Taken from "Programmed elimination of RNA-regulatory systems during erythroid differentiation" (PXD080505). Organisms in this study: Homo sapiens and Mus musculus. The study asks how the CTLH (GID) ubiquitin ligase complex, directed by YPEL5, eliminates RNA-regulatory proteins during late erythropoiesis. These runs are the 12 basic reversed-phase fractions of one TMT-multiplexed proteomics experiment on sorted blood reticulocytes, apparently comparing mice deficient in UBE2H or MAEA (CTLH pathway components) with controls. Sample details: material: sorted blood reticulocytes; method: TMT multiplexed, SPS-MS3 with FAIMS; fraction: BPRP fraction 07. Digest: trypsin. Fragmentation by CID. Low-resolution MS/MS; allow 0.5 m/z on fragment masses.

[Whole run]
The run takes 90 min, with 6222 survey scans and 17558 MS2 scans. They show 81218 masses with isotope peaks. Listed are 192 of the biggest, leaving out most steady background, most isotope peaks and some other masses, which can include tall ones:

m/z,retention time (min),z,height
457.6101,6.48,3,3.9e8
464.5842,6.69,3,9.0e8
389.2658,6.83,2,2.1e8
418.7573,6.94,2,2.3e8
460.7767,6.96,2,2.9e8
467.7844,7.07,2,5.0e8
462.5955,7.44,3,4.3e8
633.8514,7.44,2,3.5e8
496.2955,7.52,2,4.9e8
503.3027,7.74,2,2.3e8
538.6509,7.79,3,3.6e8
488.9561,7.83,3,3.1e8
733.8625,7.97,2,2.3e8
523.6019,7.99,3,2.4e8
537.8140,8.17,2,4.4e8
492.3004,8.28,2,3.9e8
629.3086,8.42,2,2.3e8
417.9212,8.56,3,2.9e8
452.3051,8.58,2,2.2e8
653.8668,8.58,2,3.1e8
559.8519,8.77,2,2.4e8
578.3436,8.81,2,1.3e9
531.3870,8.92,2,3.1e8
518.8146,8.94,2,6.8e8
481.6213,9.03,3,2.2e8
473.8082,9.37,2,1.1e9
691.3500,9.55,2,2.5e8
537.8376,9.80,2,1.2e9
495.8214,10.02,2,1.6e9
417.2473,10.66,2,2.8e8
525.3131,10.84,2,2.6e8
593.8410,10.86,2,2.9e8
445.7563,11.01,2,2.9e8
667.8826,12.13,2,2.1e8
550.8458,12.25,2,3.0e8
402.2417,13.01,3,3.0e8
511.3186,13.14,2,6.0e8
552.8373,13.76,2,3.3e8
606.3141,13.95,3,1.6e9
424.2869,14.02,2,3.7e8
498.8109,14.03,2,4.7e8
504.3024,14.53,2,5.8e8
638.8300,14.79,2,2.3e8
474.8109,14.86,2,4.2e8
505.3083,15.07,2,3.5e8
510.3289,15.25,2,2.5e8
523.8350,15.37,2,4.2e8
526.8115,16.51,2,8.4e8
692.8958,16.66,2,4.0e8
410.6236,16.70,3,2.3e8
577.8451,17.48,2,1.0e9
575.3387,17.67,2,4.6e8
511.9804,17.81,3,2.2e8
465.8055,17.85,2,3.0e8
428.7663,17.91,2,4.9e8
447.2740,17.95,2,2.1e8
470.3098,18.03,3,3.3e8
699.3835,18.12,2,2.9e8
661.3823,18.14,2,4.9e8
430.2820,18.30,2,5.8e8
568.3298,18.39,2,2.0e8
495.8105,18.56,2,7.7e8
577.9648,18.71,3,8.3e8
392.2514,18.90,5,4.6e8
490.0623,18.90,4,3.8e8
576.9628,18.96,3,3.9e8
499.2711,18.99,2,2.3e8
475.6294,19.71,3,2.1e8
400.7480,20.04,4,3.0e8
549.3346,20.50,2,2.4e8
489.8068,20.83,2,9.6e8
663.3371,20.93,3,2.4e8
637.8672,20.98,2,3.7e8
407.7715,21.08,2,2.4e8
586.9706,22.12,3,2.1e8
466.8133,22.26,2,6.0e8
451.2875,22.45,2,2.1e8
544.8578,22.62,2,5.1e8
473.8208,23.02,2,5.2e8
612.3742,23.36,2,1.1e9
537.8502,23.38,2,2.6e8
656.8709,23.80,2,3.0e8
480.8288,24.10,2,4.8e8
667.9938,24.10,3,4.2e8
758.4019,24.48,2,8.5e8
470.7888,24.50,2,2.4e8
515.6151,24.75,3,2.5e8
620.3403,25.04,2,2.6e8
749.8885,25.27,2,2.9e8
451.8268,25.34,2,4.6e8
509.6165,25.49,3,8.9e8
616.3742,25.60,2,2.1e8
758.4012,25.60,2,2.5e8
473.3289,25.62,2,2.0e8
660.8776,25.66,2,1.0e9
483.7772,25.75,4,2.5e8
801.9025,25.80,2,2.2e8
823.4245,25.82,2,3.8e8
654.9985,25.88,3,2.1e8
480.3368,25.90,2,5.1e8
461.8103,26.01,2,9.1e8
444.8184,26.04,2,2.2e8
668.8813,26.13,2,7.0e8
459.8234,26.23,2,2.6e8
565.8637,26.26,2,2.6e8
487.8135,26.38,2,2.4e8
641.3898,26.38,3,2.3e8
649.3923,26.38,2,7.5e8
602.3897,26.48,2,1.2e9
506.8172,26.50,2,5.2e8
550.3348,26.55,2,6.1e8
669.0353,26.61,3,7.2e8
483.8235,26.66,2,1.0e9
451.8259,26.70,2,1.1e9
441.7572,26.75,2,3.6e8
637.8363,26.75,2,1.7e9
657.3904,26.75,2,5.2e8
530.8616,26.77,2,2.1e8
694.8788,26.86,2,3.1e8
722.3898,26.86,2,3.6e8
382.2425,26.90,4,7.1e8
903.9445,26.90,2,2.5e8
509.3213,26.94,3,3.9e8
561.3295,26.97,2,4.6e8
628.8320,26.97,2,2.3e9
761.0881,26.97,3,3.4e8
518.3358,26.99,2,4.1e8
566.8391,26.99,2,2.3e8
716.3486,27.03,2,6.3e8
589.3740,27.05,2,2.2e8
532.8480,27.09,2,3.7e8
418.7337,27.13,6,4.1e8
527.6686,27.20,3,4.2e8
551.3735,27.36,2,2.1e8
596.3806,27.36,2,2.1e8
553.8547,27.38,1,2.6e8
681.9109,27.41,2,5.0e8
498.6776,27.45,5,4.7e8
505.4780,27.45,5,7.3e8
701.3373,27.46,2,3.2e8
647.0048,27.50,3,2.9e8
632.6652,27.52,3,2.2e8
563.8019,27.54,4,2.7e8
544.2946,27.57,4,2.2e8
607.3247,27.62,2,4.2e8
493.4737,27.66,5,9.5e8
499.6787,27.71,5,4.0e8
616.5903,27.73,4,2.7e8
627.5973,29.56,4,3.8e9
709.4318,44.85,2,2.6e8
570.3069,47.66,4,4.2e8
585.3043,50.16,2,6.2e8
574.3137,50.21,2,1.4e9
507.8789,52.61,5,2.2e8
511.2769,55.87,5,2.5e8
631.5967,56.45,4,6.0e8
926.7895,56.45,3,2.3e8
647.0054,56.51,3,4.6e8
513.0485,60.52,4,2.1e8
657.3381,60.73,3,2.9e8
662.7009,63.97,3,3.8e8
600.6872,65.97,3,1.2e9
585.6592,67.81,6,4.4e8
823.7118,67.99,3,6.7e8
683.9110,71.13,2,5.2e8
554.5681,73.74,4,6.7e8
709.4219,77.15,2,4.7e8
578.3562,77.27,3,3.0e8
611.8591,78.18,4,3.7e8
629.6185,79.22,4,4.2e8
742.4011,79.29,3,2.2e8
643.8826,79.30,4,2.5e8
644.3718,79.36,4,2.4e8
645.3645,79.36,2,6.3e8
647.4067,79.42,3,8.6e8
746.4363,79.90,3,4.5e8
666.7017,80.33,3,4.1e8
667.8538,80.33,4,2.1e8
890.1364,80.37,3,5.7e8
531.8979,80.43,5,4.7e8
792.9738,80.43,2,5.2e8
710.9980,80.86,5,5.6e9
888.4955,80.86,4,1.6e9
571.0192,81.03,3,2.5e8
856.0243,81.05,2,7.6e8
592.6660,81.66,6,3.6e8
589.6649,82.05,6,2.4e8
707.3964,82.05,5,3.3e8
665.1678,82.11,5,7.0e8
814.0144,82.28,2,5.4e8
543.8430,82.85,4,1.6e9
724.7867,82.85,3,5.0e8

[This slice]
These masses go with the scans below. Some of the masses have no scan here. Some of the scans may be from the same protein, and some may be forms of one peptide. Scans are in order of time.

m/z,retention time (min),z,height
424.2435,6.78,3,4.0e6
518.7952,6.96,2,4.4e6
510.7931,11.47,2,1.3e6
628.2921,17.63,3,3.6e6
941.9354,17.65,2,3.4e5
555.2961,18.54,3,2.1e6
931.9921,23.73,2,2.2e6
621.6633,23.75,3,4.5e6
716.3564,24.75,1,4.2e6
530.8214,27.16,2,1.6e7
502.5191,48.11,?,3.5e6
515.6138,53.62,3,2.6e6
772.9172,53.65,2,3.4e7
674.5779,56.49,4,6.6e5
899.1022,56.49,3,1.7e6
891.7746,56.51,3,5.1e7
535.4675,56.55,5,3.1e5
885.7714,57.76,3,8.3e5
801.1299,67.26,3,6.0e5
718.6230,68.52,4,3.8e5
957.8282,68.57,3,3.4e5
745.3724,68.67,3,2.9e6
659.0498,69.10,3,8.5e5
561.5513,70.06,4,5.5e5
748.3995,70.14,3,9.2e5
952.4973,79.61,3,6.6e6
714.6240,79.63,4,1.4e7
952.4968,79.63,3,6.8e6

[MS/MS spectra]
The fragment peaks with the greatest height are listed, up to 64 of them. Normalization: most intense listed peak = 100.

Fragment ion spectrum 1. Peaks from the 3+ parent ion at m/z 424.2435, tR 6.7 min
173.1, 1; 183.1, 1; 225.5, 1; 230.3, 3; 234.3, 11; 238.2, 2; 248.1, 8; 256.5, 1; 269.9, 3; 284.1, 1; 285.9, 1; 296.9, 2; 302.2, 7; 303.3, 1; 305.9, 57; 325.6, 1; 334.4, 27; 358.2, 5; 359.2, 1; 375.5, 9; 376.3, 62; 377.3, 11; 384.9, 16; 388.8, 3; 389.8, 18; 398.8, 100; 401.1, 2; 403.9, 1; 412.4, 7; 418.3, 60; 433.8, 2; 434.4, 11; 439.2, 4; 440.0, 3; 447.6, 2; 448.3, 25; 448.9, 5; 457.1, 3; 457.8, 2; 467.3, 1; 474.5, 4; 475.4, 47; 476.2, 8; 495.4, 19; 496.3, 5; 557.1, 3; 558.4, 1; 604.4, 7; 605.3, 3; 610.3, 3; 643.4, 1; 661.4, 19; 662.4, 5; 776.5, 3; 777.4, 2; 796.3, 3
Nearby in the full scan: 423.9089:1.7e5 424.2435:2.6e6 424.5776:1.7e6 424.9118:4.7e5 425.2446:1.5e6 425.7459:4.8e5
Shortlist:
- [+229.1629]-QHDGEVK[+229.1629] 99%
Labelled peaks: b2 2+ = 248.1 | b3 2+ = 305.9 | b4 2+ = 334.4 | y1 = 376.3 | y1 iso1 = 377.3 | y5 2+ = 388.8 | b5-H2O 2+ = 389.8 | b5 2+ = 398.8 | parent-H2O 3+ = 418.3 | b6-H2O 2+ = 439.2 | b6 2+ or y6-H2O 2+ = 448.3 | y2 = 475.4 | y2 iso1 = 476.2 | b2 = 495.4 | b2 iso1 = 496.3 | y3 = 604.4 | y3 iso1 = 605.3 | b3 = 610.3 | y4 = 661.4 | y4 iso1 = 662.4 | y5 = 776.5 | b5 = 796.3

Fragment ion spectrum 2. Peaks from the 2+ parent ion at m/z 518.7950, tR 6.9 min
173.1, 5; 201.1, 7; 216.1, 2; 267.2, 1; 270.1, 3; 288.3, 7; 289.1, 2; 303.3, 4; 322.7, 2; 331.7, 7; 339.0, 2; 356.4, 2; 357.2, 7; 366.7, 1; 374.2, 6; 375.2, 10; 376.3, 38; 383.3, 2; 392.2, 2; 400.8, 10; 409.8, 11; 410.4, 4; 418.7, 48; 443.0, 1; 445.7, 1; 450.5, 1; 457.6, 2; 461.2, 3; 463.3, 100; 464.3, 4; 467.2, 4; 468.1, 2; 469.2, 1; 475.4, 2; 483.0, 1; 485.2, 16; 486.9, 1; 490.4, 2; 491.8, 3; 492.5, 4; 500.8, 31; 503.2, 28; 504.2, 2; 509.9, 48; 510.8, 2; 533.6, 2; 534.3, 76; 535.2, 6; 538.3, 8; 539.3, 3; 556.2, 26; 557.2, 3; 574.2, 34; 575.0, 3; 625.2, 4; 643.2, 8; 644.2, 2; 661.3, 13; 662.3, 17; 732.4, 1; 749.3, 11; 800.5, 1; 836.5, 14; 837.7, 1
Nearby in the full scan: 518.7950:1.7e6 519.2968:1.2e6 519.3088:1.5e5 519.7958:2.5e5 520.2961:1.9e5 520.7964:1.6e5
Shortlist:
- SLSSQASK[+229.1629] 99%
Labelled peaks: a2 = 173.1 | b2 = 201.1 | b3-H2O = 270.1 | b3 = 288.3 | y4 2+ = 331.7 | b4-H2O = 357.2 | b4 = 375.2 | y1 = 376.3 | y6-H2O 2+ = 409.8 | y6 2+ = 418.7 | y2 = 463.3 | y2 iso1 = 464.3 | b5-H2O = 485.2 | b5 = 503.2 | b5 iso1 = 504.2 | parent-H2O 2+ = 509.9 | y3 = 534.3 | y3 iso1 = 535.2 | b6-H2O = 556.2 | b6 = 574.2 | b6 iso1 = 575.0 | b7-H2O = 643.2 | b7-H2O iso1 = 644.2 | b7 = 661.3 | y4 = 662.3 | y5 = 749.3 | y6 = 836.5

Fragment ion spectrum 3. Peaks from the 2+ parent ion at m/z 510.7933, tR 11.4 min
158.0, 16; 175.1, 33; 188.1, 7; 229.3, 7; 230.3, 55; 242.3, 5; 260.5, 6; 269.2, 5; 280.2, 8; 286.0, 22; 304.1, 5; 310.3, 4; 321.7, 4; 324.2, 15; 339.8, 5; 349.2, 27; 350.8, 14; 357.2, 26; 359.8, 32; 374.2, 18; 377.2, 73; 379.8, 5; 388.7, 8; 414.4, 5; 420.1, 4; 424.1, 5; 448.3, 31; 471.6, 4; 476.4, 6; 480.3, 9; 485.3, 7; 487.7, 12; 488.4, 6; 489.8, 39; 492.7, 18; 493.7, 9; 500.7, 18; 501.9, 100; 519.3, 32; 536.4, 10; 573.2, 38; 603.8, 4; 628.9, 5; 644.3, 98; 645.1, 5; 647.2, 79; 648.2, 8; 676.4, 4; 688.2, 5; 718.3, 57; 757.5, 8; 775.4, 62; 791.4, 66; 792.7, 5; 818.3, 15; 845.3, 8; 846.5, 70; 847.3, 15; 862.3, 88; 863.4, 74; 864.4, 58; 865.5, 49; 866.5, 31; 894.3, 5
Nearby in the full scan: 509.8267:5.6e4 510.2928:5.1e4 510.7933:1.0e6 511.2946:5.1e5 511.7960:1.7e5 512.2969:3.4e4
Shortlist:
- [+229.1629]-FAAQAGAR 99%
Labelled peaks: y1-NH3 = 158.0 | y1 = 175.1 | y3-NH3 = 286.0 | a1 = 349.2 | y4 = 374.2 | b1 = 377.2 | a2 = 420.1 | b2 = 448.3 | y5-NH3 = 485.3 | parent-H2O 2+ = 501.9 | b3 = 519.3 | y6 = 573.2 | y7 = 644.3 | y7 iso1 = 645.1 | b4 = 647.2 | b4 iso1 = 648.2 | b5 = 718.3 | b6 = 775.4 | b7 = 846.5 | b7 iso1 = 847.3

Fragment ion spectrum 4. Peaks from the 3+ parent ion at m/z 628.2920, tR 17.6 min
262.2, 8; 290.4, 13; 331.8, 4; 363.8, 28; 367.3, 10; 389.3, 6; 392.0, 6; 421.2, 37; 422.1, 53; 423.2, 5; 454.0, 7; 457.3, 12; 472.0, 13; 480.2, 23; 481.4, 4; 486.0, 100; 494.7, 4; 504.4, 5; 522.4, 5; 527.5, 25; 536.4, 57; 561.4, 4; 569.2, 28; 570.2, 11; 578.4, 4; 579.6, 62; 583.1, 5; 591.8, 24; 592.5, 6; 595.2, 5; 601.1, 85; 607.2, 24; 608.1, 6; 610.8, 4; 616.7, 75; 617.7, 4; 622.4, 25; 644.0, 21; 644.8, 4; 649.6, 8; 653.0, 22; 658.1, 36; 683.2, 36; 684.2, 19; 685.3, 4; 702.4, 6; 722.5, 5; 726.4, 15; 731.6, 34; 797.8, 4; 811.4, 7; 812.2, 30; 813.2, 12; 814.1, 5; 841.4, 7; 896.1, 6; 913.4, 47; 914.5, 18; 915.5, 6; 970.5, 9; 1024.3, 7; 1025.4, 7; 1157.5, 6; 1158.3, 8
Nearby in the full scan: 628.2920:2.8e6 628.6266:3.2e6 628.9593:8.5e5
Shortlist:
- [+229.1629]-HIVM[+15.9949]DETENFC[+57.0215]SR 99%
Labelled peaks: y2 = 262.2 | b3 2+ = 290.4 | b4 2+ = 363.8 | b1 = 367.3 | b5 2+ = 421.2 | y3 = 422.1 | y3 iso1 = 423.2 | y7 2+ = 457.3 | b2 = 480.2 | b2 iso1 = 481.4 | b6 2+ = 486.0 | b7-H2O 2+ = 527.5 | b7 2+ = 536.4 | b3-H2O = 561.4 | y4 = 569.2 | y4 iso1 = 570.2 | y9 2+ or b3 = 579.6 | b8-H2O 2+ = 591.8 | b8 2+ = 601.1 | parent-H2O 3+ = 622.4 | y10-H2O 2+ = 644.0 | y10 2+ = 653.0 | b9 2+ = 658.1 | y5 = 683.2 | y5 iso1 = 684.2 | y11 2+ = 702.4 | b4 = 726.4 | b10 2+ = 731.6 | b11 2+ = 811.4 | y6 = 812.2 | y6 iso1 = 813.2 | b5 = 841.4 | y7 = 913.4 | y7 iso1 = 914.5 | b6 = 970.5 | y9 = 1157.5

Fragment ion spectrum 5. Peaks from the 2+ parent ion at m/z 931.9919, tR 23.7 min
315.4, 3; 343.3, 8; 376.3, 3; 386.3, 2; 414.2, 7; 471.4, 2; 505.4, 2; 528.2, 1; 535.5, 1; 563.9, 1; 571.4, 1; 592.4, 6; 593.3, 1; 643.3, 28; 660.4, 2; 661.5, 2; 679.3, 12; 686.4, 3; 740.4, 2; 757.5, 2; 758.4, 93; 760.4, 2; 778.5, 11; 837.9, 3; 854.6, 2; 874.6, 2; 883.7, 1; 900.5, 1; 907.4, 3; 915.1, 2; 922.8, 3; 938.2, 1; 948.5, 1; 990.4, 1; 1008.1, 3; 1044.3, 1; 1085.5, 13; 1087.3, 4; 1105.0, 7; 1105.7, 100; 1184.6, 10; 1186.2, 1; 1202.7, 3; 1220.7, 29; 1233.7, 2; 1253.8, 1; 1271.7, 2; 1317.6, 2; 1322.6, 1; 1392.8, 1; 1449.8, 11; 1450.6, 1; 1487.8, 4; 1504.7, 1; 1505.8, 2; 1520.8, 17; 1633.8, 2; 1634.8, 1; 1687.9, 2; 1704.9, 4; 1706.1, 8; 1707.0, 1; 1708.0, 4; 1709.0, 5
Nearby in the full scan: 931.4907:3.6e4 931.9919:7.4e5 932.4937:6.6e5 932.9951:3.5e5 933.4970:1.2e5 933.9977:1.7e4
Shortlist:
- [+229.1629]-IAGGDDPTEVSSEK[+229.1629] 99%
Labelled peaks: a1 = 315.4 | b1 = 343.3 | y1 = 376.3 | b2 = 414.2 | y3 = 592.4 | y3 iso1 = 593.3 | b5 = 643.3 | y4-H2O = 661.5 | y4 = 679.3 | b6 = 758.4 | y5 = 778.5 | y6 = 907.4 | b9 = 1085.5 | y8 = 1105.7 | b10 = 1184.6 | y9-H2O = 1202.7 | y9 = 1220.7 | b11 = 1271.7 | y12 = 1449.8 | y12 iso1 = 1450.6 | b13 = 1487.8 | y13 = 1520.8

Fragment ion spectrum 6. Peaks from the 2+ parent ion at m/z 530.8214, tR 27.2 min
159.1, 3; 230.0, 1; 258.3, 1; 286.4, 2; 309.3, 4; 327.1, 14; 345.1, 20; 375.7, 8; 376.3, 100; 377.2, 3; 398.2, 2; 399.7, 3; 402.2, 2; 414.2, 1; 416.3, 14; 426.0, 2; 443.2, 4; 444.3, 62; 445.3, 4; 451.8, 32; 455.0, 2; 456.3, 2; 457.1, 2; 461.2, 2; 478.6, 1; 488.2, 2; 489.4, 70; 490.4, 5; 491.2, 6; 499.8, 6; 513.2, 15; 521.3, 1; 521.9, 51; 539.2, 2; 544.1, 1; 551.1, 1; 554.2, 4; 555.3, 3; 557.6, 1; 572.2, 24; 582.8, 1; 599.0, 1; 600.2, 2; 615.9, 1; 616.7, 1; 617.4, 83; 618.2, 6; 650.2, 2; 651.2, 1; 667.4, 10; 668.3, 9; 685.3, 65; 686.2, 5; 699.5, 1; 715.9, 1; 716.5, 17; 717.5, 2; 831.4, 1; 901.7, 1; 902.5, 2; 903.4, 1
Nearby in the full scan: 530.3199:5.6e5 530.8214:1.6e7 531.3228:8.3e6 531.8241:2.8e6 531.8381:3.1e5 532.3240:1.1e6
Shortlist:
- GTWVQLK[+229.1629] 99%
Labelled peaks: b3-H2O = 327.1 | b3 = 345.1 | y1 = 376.3 | y1 iso1 = 377.2 | a4 = 416.3 | b4 = 444.3 | b4 iso1 = 445.3 | y5 2+ = 451.8 | y2 = 489.4 | y2 iso1 = 490.4 | parent-H2O 2+ = 521.9 | b5-H2O = 554.2 | b5 = 572.2 | y3 = 617.4 | y3 iso1 = 618.2 | b6-H2O = 667.4 | b6 = 685.3 | b6 iso1 = 686.2 | y4 = 716.5 | y4 iso1 = 717.5

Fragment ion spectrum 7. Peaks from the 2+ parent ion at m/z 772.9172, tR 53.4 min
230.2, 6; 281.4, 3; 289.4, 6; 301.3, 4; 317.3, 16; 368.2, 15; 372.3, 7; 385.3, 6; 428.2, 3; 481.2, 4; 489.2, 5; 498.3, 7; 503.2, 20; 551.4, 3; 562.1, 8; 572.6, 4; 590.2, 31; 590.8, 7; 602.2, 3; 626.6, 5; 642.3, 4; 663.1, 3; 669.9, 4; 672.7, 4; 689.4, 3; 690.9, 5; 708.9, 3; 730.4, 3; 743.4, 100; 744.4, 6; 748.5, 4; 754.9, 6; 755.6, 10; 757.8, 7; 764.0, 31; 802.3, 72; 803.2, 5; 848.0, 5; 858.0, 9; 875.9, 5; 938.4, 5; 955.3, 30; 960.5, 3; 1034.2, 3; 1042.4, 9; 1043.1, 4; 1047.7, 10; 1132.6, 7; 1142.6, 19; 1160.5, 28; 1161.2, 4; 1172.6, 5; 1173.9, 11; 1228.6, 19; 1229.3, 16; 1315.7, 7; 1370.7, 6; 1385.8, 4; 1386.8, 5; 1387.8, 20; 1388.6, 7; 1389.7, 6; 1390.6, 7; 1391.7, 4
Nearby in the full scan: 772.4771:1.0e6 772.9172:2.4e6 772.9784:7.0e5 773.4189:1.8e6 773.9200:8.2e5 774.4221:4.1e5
Shortlist:
- [+229.1629]-SWSPDASSLPLR 99%
Labelled peaks: b1 = 317.3 | y3-NH3 = 368.2 | y7 2+ = 372.3 | y3 = 385.3 | y4-NH3 = 481.2 | y4 = 498.3 | b2 = 503.2 | a3 = 562.1 | b3 = 590.2 | y7 = 743.4 | y7 iso1 = 744.4 | parent-H2O 2+ = 764.0 | b5 = 802.3 | b5 iso1 = 803.2 | y9-NH3 = 938.4 | y9 = 955.3 | b7 = 960.5 | y10 = 1042.4 | b8 = 1047.7 | a9 = 1132.6 | b9-H2O = 1142.6 | b9 = 1160.5 | y11 = 1228.6 | b11 = 1370.7

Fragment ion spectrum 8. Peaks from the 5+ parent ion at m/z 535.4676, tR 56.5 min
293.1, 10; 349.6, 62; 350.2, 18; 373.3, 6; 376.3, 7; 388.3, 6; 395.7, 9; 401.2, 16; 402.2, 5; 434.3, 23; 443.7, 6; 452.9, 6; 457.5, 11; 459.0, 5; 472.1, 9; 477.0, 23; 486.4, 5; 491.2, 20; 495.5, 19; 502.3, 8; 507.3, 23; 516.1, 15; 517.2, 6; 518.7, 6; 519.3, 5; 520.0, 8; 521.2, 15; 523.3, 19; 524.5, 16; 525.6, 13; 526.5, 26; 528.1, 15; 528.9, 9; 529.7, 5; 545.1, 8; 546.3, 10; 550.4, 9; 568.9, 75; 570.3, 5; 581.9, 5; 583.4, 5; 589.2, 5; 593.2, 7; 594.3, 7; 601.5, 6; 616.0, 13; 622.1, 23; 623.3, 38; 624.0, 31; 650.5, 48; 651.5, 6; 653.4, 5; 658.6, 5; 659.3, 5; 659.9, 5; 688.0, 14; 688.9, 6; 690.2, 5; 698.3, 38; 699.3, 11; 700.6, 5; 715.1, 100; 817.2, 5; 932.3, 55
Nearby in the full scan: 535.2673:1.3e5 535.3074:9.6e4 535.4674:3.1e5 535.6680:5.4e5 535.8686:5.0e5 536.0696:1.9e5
Shortlist:
- [+229.1629]-K[+229.1629]EDGTFYEFGDDIPEAPER 99%
Labelled peaks: y6 2+ = 349.6 | y3 = 401.2 | y3 iso1 = 402.2 | y4 = 472.1 | b5 2+ = 495.5 | y9 2+ = 521.2 | b6 2+ = 568.9 | y11 2+ = 623.3 | b7 2+ = 650.5 | y12 2+ = 688.0 | y6 = 698.3 | y6 iso1 = 699.3 | b8 2+ = 715.1 | b12 2+ = 932.3

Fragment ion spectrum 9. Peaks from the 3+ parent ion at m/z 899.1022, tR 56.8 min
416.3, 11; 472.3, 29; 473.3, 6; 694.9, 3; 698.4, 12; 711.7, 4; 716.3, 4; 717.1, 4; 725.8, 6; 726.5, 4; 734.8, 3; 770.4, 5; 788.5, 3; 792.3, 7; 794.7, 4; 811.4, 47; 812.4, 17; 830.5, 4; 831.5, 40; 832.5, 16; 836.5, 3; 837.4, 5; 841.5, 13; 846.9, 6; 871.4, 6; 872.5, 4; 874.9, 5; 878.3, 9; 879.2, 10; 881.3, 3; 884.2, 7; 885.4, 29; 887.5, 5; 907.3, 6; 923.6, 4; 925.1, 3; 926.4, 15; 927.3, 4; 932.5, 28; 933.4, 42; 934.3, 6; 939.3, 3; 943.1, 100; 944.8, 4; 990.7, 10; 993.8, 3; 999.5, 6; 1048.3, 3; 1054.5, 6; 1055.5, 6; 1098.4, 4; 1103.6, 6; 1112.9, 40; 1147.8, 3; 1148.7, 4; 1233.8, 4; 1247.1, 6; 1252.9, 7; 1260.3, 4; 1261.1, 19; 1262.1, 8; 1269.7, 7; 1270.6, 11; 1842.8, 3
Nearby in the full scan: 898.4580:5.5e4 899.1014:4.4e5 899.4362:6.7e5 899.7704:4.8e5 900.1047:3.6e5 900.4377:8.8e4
Shortlist:
- [+229.1629]-K[+229.1629]EDGTFYEFGDDIPEAPER + a sodium ion in place of a proton (+21.982 Da) (site open) 90%
Labelled peaks: b3 2+ = 416.3 | y4 = 472.3 | y4 iso1 = 473.3 | b2-H2O or y6 = 698.4 | b2 = 716.3 | b9 2+ = 788.5 | y7 = 811.4 | y7 iso1 = 812.4 | b3 = 831.5 | b3 iso1 = 832.5 | b4-NH3 = 871.4 | b4-NH3 iso1 = 872.5 | b11 2+ = 885.4 | y8 = 926.4 | y8 iso1 = 927.3 | y16 2+ = 933.4 | b12 2+ = 943.1 | y17 2+ or b13-H2O 2+ = 990.7 | b13 2+ = 999.5 | b15 2+ = 1112.9 | b18 2+ = 1261.1

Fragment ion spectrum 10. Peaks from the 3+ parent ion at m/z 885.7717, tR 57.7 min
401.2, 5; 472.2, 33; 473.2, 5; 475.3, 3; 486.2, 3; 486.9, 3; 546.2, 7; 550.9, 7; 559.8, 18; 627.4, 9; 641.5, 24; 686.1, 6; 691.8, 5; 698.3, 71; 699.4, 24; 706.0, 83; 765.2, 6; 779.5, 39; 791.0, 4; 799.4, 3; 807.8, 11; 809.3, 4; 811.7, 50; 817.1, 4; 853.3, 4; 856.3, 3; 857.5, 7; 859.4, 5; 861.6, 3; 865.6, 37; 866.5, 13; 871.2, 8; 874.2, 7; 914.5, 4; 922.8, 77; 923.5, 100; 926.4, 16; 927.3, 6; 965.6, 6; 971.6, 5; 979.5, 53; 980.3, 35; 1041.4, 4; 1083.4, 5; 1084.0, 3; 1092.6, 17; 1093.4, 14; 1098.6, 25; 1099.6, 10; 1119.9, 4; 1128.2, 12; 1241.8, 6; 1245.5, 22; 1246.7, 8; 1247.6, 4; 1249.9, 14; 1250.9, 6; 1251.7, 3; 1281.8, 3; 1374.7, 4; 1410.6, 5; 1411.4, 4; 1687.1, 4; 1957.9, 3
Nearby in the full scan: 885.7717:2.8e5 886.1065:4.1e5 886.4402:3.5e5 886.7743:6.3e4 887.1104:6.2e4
Against scan 8, this peptide measures about 18.01 Da lighter. Shared peaks include that scan's y3, y4 and y6. Moved by the same mass, divided by the ion's charge: that scan's b5 2+ to 486.2, b6 2+ to 559.8, b7 2+ to 641.5, b8 2+ to 706.0, b12 2+ to 922.8.
Shortlist:
- [+229.1629]-K[+229.1629]EDGT[-18.0106]FYEFGDDIPEAPER 55%
- [+229.1629]-K[+229.1629]ED[-18.0106]GTFYEFGDDIPEAPER 30%
Too few site-determining ions to place the modification firmly.
Labelled peaks, taking the likeliest candidate: y3 = 401.2 | y4 = 472.2 | y4 iso1 = 473.2 | b5 2+ = 486.2 | b6 2+ = 559.8 | b7 2+ = 641.5 | y6 = 698.3 | y6 iso1 = 699.4 | b8 2+ = 706.0 | b9 2+ = 779.5 | b10 2+ = 807.8 | y7 = 811.7 | b11 2+ = 865.6 | b12 2+ = 922.8 | y8 = 926.4 | y8 iso1 = 927.3 | b5 = 971.6 | b13 2+ = 979.5 | y9 = 1041.4 | b15 2+ = 1092.6 | y10 = 1098.6 | y10 iso1 = 1099.6 | b16 2+ = 1128.2 | y11 = 1245.5 | y11 iso1 = 1246.7 | b7 = 1281.8 | y12 = 1374.7 | b8 = 1410.6 | b8 iso1 = 1411.4 | b13 = 1957.9

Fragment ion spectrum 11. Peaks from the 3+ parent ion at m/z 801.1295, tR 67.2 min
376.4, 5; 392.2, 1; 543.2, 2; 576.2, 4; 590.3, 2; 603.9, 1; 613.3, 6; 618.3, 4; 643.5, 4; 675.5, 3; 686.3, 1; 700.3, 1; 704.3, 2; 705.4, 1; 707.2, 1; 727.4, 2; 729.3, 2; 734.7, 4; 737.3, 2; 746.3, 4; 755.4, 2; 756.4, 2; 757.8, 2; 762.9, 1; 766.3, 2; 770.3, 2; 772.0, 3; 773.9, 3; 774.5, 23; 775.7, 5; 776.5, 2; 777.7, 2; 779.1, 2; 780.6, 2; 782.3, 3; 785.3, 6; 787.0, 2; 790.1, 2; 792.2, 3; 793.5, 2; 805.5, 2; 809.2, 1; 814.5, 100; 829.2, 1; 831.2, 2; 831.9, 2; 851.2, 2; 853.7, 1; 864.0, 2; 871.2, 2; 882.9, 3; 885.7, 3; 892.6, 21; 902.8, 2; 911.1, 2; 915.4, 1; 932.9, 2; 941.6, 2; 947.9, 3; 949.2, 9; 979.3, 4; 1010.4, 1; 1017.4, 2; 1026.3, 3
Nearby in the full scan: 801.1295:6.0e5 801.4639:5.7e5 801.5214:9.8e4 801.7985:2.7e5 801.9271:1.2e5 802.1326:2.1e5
Shortlist:
- LYDILGVPPGASENELK[+229.1629]K[+229.1629] 90%
Labelled peaks: y1 = 376.4 | b5 = 618.3 | b6 = 675.5 | b7-H2O = 756.4 | b7 = 774.5 | y11 2+ = 814.5 | y12 2+ = 864.0 | y13 2+ = 892.6 | y14 2+ = 949.2

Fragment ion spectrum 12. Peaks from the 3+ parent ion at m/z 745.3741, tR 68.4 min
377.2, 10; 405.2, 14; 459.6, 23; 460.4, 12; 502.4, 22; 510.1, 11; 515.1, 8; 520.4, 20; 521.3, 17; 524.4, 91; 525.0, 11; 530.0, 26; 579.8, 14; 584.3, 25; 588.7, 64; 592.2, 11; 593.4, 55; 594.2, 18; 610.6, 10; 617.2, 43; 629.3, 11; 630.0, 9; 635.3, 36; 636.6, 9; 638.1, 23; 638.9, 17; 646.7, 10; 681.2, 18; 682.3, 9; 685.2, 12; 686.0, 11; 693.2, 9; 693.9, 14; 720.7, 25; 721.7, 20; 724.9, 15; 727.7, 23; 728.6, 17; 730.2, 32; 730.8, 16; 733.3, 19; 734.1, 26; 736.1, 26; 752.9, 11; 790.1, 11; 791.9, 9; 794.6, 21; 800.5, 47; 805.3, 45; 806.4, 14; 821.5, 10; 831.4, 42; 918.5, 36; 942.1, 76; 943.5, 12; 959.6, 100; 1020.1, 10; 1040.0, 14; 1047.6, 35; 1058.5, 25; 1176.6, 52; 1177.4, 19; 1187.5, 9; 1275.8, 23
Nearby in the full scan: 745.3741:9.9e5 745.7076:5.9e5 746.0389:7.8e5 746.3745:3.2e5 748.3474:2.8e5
Shortlist: unassigned

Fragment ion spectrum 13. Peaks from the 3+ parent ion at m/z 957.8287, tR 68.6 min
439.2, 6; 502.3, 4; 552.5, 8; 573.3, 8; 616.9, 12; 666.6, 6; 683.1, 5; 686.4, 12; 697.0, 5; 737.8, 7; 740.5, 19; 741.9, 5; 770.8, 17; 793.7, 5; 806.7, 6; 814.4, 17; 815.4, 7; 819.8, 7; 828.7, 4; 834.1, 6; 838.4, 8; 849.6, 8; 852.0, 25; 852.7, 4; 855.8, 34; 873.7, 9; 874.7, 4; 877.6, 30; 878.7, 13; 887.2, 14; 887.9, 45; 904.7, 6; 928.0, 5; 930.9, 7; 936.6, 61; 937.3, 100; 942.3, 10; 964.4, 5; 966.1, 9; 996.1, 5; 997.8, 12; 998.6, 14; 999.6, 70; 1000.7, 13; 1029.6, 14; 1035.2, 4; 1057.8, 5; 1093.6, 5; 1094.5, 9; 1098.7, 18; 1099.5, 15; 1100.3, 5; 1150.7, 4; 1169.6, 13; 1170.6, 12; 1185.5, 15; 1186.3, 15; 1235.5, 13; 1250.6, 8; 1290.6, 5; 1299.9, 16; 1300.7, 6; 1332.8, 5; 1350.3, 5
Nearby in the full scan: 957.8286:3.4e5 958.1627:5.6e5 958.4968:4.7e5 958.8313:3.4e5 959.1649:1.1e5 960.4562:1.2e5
Shortlist:
- [+229.1629]-VGQILHPEEC[+57.0215]M[+15.9949]YAVGQGALAVEVR 99%
Labelled peaks: b6 2+ = 439.2 | y4 = 502.3 | b8 2+ = 552.5 | y5 = 573.3 | b9 2+ = 616.9 | y6 = 686.4 | b10 2+ = 697.0 | b5 or y14 2+ = 740.5 | y8 = 814.4 | y8 iso1 = 815.4 | b12 2+ = 852.0 | b6 = 877.6 | b6 iso1 = 878.7 | b14-H2O 2+ = 928.0 | b14 2+ = 937.3 | y18 2+ = 997.8 | y10 = 999.6 | y10 iso1 = 1000.7 | b16 2+ = 1029.6 | b18 2+ = 1093.6 | y11 = 1098.7 | y11 iso1 = 1099.5 | y12 = 1169.6 | b20 2+ = 1185.5 | b21 2+ = 1235.5 | b22 2+ = 1299.9 | y13 = 1332.8

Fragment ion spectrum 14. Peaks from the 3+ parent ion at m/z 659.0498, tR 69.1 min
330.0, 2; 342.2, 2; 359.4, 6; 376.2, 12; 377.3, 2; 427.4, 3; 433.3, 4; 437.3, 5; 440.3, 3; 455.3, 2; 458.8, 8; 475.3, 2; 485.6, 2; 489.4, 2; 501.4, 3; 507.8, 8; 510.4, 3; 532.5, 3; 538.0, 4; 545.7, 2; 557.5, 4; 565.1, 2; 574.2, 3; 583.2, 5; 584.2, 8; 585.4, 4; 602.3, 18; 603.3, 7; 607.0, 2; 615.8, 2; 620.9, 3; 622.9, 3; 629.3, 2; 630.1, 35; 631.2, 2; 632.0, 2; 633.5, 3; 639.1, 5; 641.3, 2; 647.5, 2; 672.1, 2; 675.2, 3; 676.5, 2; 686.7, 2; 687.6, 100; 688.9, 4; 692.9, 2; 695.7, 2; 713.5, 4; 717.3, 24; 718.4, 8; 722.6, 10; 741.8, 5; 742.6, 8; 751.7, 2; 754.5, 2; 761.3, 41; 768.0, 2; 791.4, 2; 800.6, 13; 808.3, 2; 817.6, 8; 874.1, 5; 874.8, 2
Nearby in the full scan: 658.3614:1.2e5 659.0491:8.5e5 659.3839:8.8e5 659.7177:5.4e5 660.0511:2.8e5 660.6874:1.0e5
Shortlist:
- EVLLFPAMK[+229.1629]PEDK[+229.1629] 99%
Labelled peaks: y1 = 376.2 | y1 iso1 = 377.3 | b4-H2O = 437.3 | b4 = 455.3 | y8 3+ = 458.8 | y9 3+ = 507.8 | b5 = 602.3 | b9 2+ = 630.1 | y8 2+ = 687.6 | y4 = 717.3 | y4 iso1 = 718.4 | b11 2+ = 742.6 | y9 2+ = 761.3 | b12 2+ = 800.6 | y10 2+ = 817.6 | y11 2+ = 874.1

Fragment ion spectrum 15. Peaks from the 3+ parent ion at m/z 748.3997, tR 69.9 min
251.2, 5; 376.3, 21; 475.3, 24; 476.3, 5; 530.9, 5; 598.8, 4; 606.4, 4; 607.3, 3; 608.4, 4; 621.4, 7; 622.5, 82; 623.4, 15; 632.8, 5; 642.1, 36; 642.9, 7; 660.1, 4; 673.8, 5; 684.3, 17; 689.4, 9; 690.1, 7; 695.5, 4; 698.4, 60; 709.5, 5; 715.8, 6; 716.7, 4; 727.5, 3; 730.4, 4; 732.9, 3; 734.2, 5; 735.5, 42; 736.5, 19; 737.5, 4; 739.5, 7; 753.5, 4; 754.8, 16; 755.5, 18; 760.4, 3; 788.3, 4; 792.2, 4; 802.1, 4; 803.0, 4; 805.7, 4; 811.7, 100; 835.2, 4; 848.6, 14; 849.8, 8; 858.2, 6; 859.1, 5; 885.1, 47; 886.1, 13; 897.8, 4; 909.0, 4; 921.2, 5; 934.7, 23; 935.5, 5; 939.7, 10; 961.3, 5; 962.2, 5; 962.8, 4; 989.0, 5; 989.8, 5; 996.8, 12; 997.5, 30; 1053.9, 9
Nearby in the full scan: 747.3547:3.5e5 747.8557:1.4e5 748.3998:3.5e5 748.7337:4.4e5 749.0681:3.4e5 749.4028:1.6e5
Shortlist:
- HLDYMQQNHDLLIFVK[+229.1629] 99%
Labelled peaks: b2 = 251.2 | y1 = 376.3 | y2 = 475.3 | y2 iso1 = 476.3 | y3 = 622.5 | y3 iso1 = 623.4 | b10 2+ = 642.1 | b11-H2O 2+ = 689.4 | b11 2+ = 698.4 | y4 = 735.5 | y4 iso1 = 736.5 | b12 2+ = 754.8 | b6 = 788.3 | b13 2+ = 811.7 | y5 = 848.6 | b14 2+ = 885.1 | b15 2+ = 934.7 | y13 2+ = 939.7 | y14 2+ = 996.8 | y15 2+ = 1053.9

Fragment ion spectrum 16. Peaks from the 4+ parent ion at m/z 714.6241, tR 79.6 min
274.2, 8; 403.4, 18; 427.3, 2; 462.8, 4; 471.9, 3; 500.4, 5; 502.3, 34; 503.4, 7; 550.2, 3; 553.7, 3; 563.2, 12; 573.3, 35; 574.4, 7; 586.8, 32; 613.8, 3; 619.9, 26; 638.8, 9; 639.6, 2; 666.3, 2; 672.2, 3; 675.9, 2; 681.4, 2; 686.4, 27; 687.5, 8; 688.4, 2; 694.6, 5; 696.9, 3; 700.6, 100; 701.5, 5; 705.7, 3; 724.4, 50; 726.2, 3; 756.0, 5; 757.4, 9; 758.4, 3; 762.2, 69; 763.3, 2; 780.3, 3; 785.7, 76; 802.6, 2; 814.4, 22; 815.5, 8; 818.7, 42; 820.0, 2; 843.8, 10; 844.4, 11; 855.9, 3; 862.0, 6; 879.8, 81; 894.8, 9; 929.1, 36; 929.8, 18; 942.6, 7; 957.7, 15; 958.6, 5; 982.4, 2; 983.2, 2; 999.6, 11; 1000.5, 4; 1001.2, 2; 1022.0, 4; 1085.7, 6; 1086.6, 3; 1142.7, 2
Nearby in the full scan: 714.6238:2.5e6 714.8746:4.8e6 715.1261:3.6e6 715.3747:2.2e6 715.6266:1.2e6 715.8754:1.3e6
Against scan 13, the neutral mass is about 16.00 Da lighter. Recurring here: that scan's b10 2+, y4, y5, y6, y8 and y10. Shifted by that mass, divided by the ion's charge: that scan's b12 2+ to 844.4, b14 2+ to 929.1.
Shortlist:
- [+229.1629]-VGQILHPEEC[+57.0215]MYAVGQGALAVEVR 99%
Labelled peaks: y2 = 274.2 | y3 = 403.4 | y9 2+ = 471.9 | y10 2+ = 500.4 | y4 = 502.3 | y4 iso1 = 503.4 | y5 = 573.3 | y5 iso1 = 574.4 | y6 = 686.4 | y6 iso1 = 687.5 | b10 2+ = 696.9 | y7 = 757.4 | y7 iso1 = 758.4 | b11 2+ = 762.2 | y8 = 814.4 | y8 iso1 = 815.5 | b12 2+ = 844.4 | b13 2+ = 879.8 | b14 2+ = 929.1 | y9 = 942.6 | b15 2+ = 957.7 | y10 = 999.6 | y10 iso1 = 1000.5

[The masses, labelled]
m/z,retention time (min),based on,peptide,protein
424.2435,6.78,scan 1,[+229.1629]-QHDGEVK[+229.1629],Kif13b
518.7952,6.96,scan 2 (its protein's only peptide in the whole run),SLSSQASK[+229.1629],Fn3k (rests on one peptide)
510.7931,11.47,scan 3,[+229.1629]-FAAQAGAR,Carm1
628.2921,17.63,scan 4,[+229.1629]-HIVM[+15.9949]DETENFC[+57.0215]SR,Slfn14
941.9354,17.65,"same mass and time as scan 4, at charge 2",[+229.1629]-HIVM[+15.9949]DETENFC[+57.0215]SR,Slfn14
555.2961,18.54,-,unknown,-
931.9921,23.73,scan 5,[+229.1629]-IAGGDDPTEVSSEK[+229.1629],Kif13b
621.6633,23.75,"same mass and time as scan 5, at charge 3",[+229.1629]-IAGGDDPTEVSSEK[+229.1629],Kif13b
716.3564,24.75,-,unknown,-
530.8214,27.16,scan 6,GTWVQLK[+229.1629],Rpl21
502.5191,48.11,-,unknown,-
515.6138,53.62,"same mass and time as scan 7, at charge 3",[+229.1629]-SWSPDASSLPLR,Slfn14
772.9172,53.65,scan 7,[+229.1629]-SWSPDASSLPLR,Slfn14
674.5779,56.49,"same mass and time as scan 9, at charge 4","[+229.1629]-K[+229.1629]EDGTFYEFGDDIPEAPER, carrying a sodium ion in place of a proton (+21.982 Da) at an undetermined site",Nars1
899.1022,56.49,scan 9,"[+229.1629]-K[+229.1629]EDGTFYEFGDDIPEAPER plus a sodium ion in place of a proton (+21.982 Da), site not determined",Nars1
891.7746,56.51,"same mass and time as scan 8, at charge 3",[+229.1629]-K[+229.1629]EDGTFYEFGDDIPEAPER,Nars1
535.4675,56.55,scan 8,[+229.1629]-K[+229.1629]EDGTFYEFGDDIPEAPER,Nars1
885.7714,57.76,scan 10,[+229.1629]-K[+229.1629]EDGT[-18.0106]FYEFGDDIPEAPER (site uncertain),Nars1
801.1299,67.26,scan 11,LYDILGVPPGASENELK[+229.1629]K[+229.1629],Dnaja2
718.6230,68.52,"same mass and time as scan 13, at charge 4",[+229.1629]-VGQILHPEEC[+57.0215]M[+15.9949]YAVGQGALAVEVR,Hmbs
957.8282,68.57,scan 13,[+229.1629]-VGQILHPEEC[+57.0215]M[+15.9949]YAVGQGALAVEVR,Hmbs
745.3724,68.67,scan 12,unknown,-
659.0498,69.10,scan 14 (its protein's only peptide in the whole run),EVLLFPAMK[+229.1629]PEDK[+229.1629],Kars1 (rests on one peptide)
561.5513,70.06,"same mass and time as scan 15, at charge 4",HLDYMQQNHDLLIFVK[+229.1629],Slfn14
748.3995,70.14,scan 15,HLDYMQQNHDLLIFVK[+229.1629],Slfn14
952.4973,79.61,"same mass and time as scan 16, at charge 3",[+229.1629]-VGQILHPEEC[+57.0215]MYAVGQGALAVEVR,Hmbs
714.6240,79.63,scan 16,[+229.1629]-VGQILHPEEC[+57.0215]MYAVGQGALAVEVR,Hmbs
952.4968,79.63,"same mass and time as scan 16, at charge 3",[+229.1629]-VGQILHPEEC[+57.0215]MYAVGQGALAVEVR,Hmbs

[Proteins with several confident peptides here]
- Scans 1 and 5: 2 peptides of Kinesin family member 13B (Kif13b, A0A286YCV9). These scans cover residues 848-861 and 1215-1221 of its 1847 residues.
- Scans 4, 7 and 15: 3 peptides of Protein SLFN14 (Slfn14, V9GXG1). These scans cover residues 86-113 and 649-661 of its 899 residues.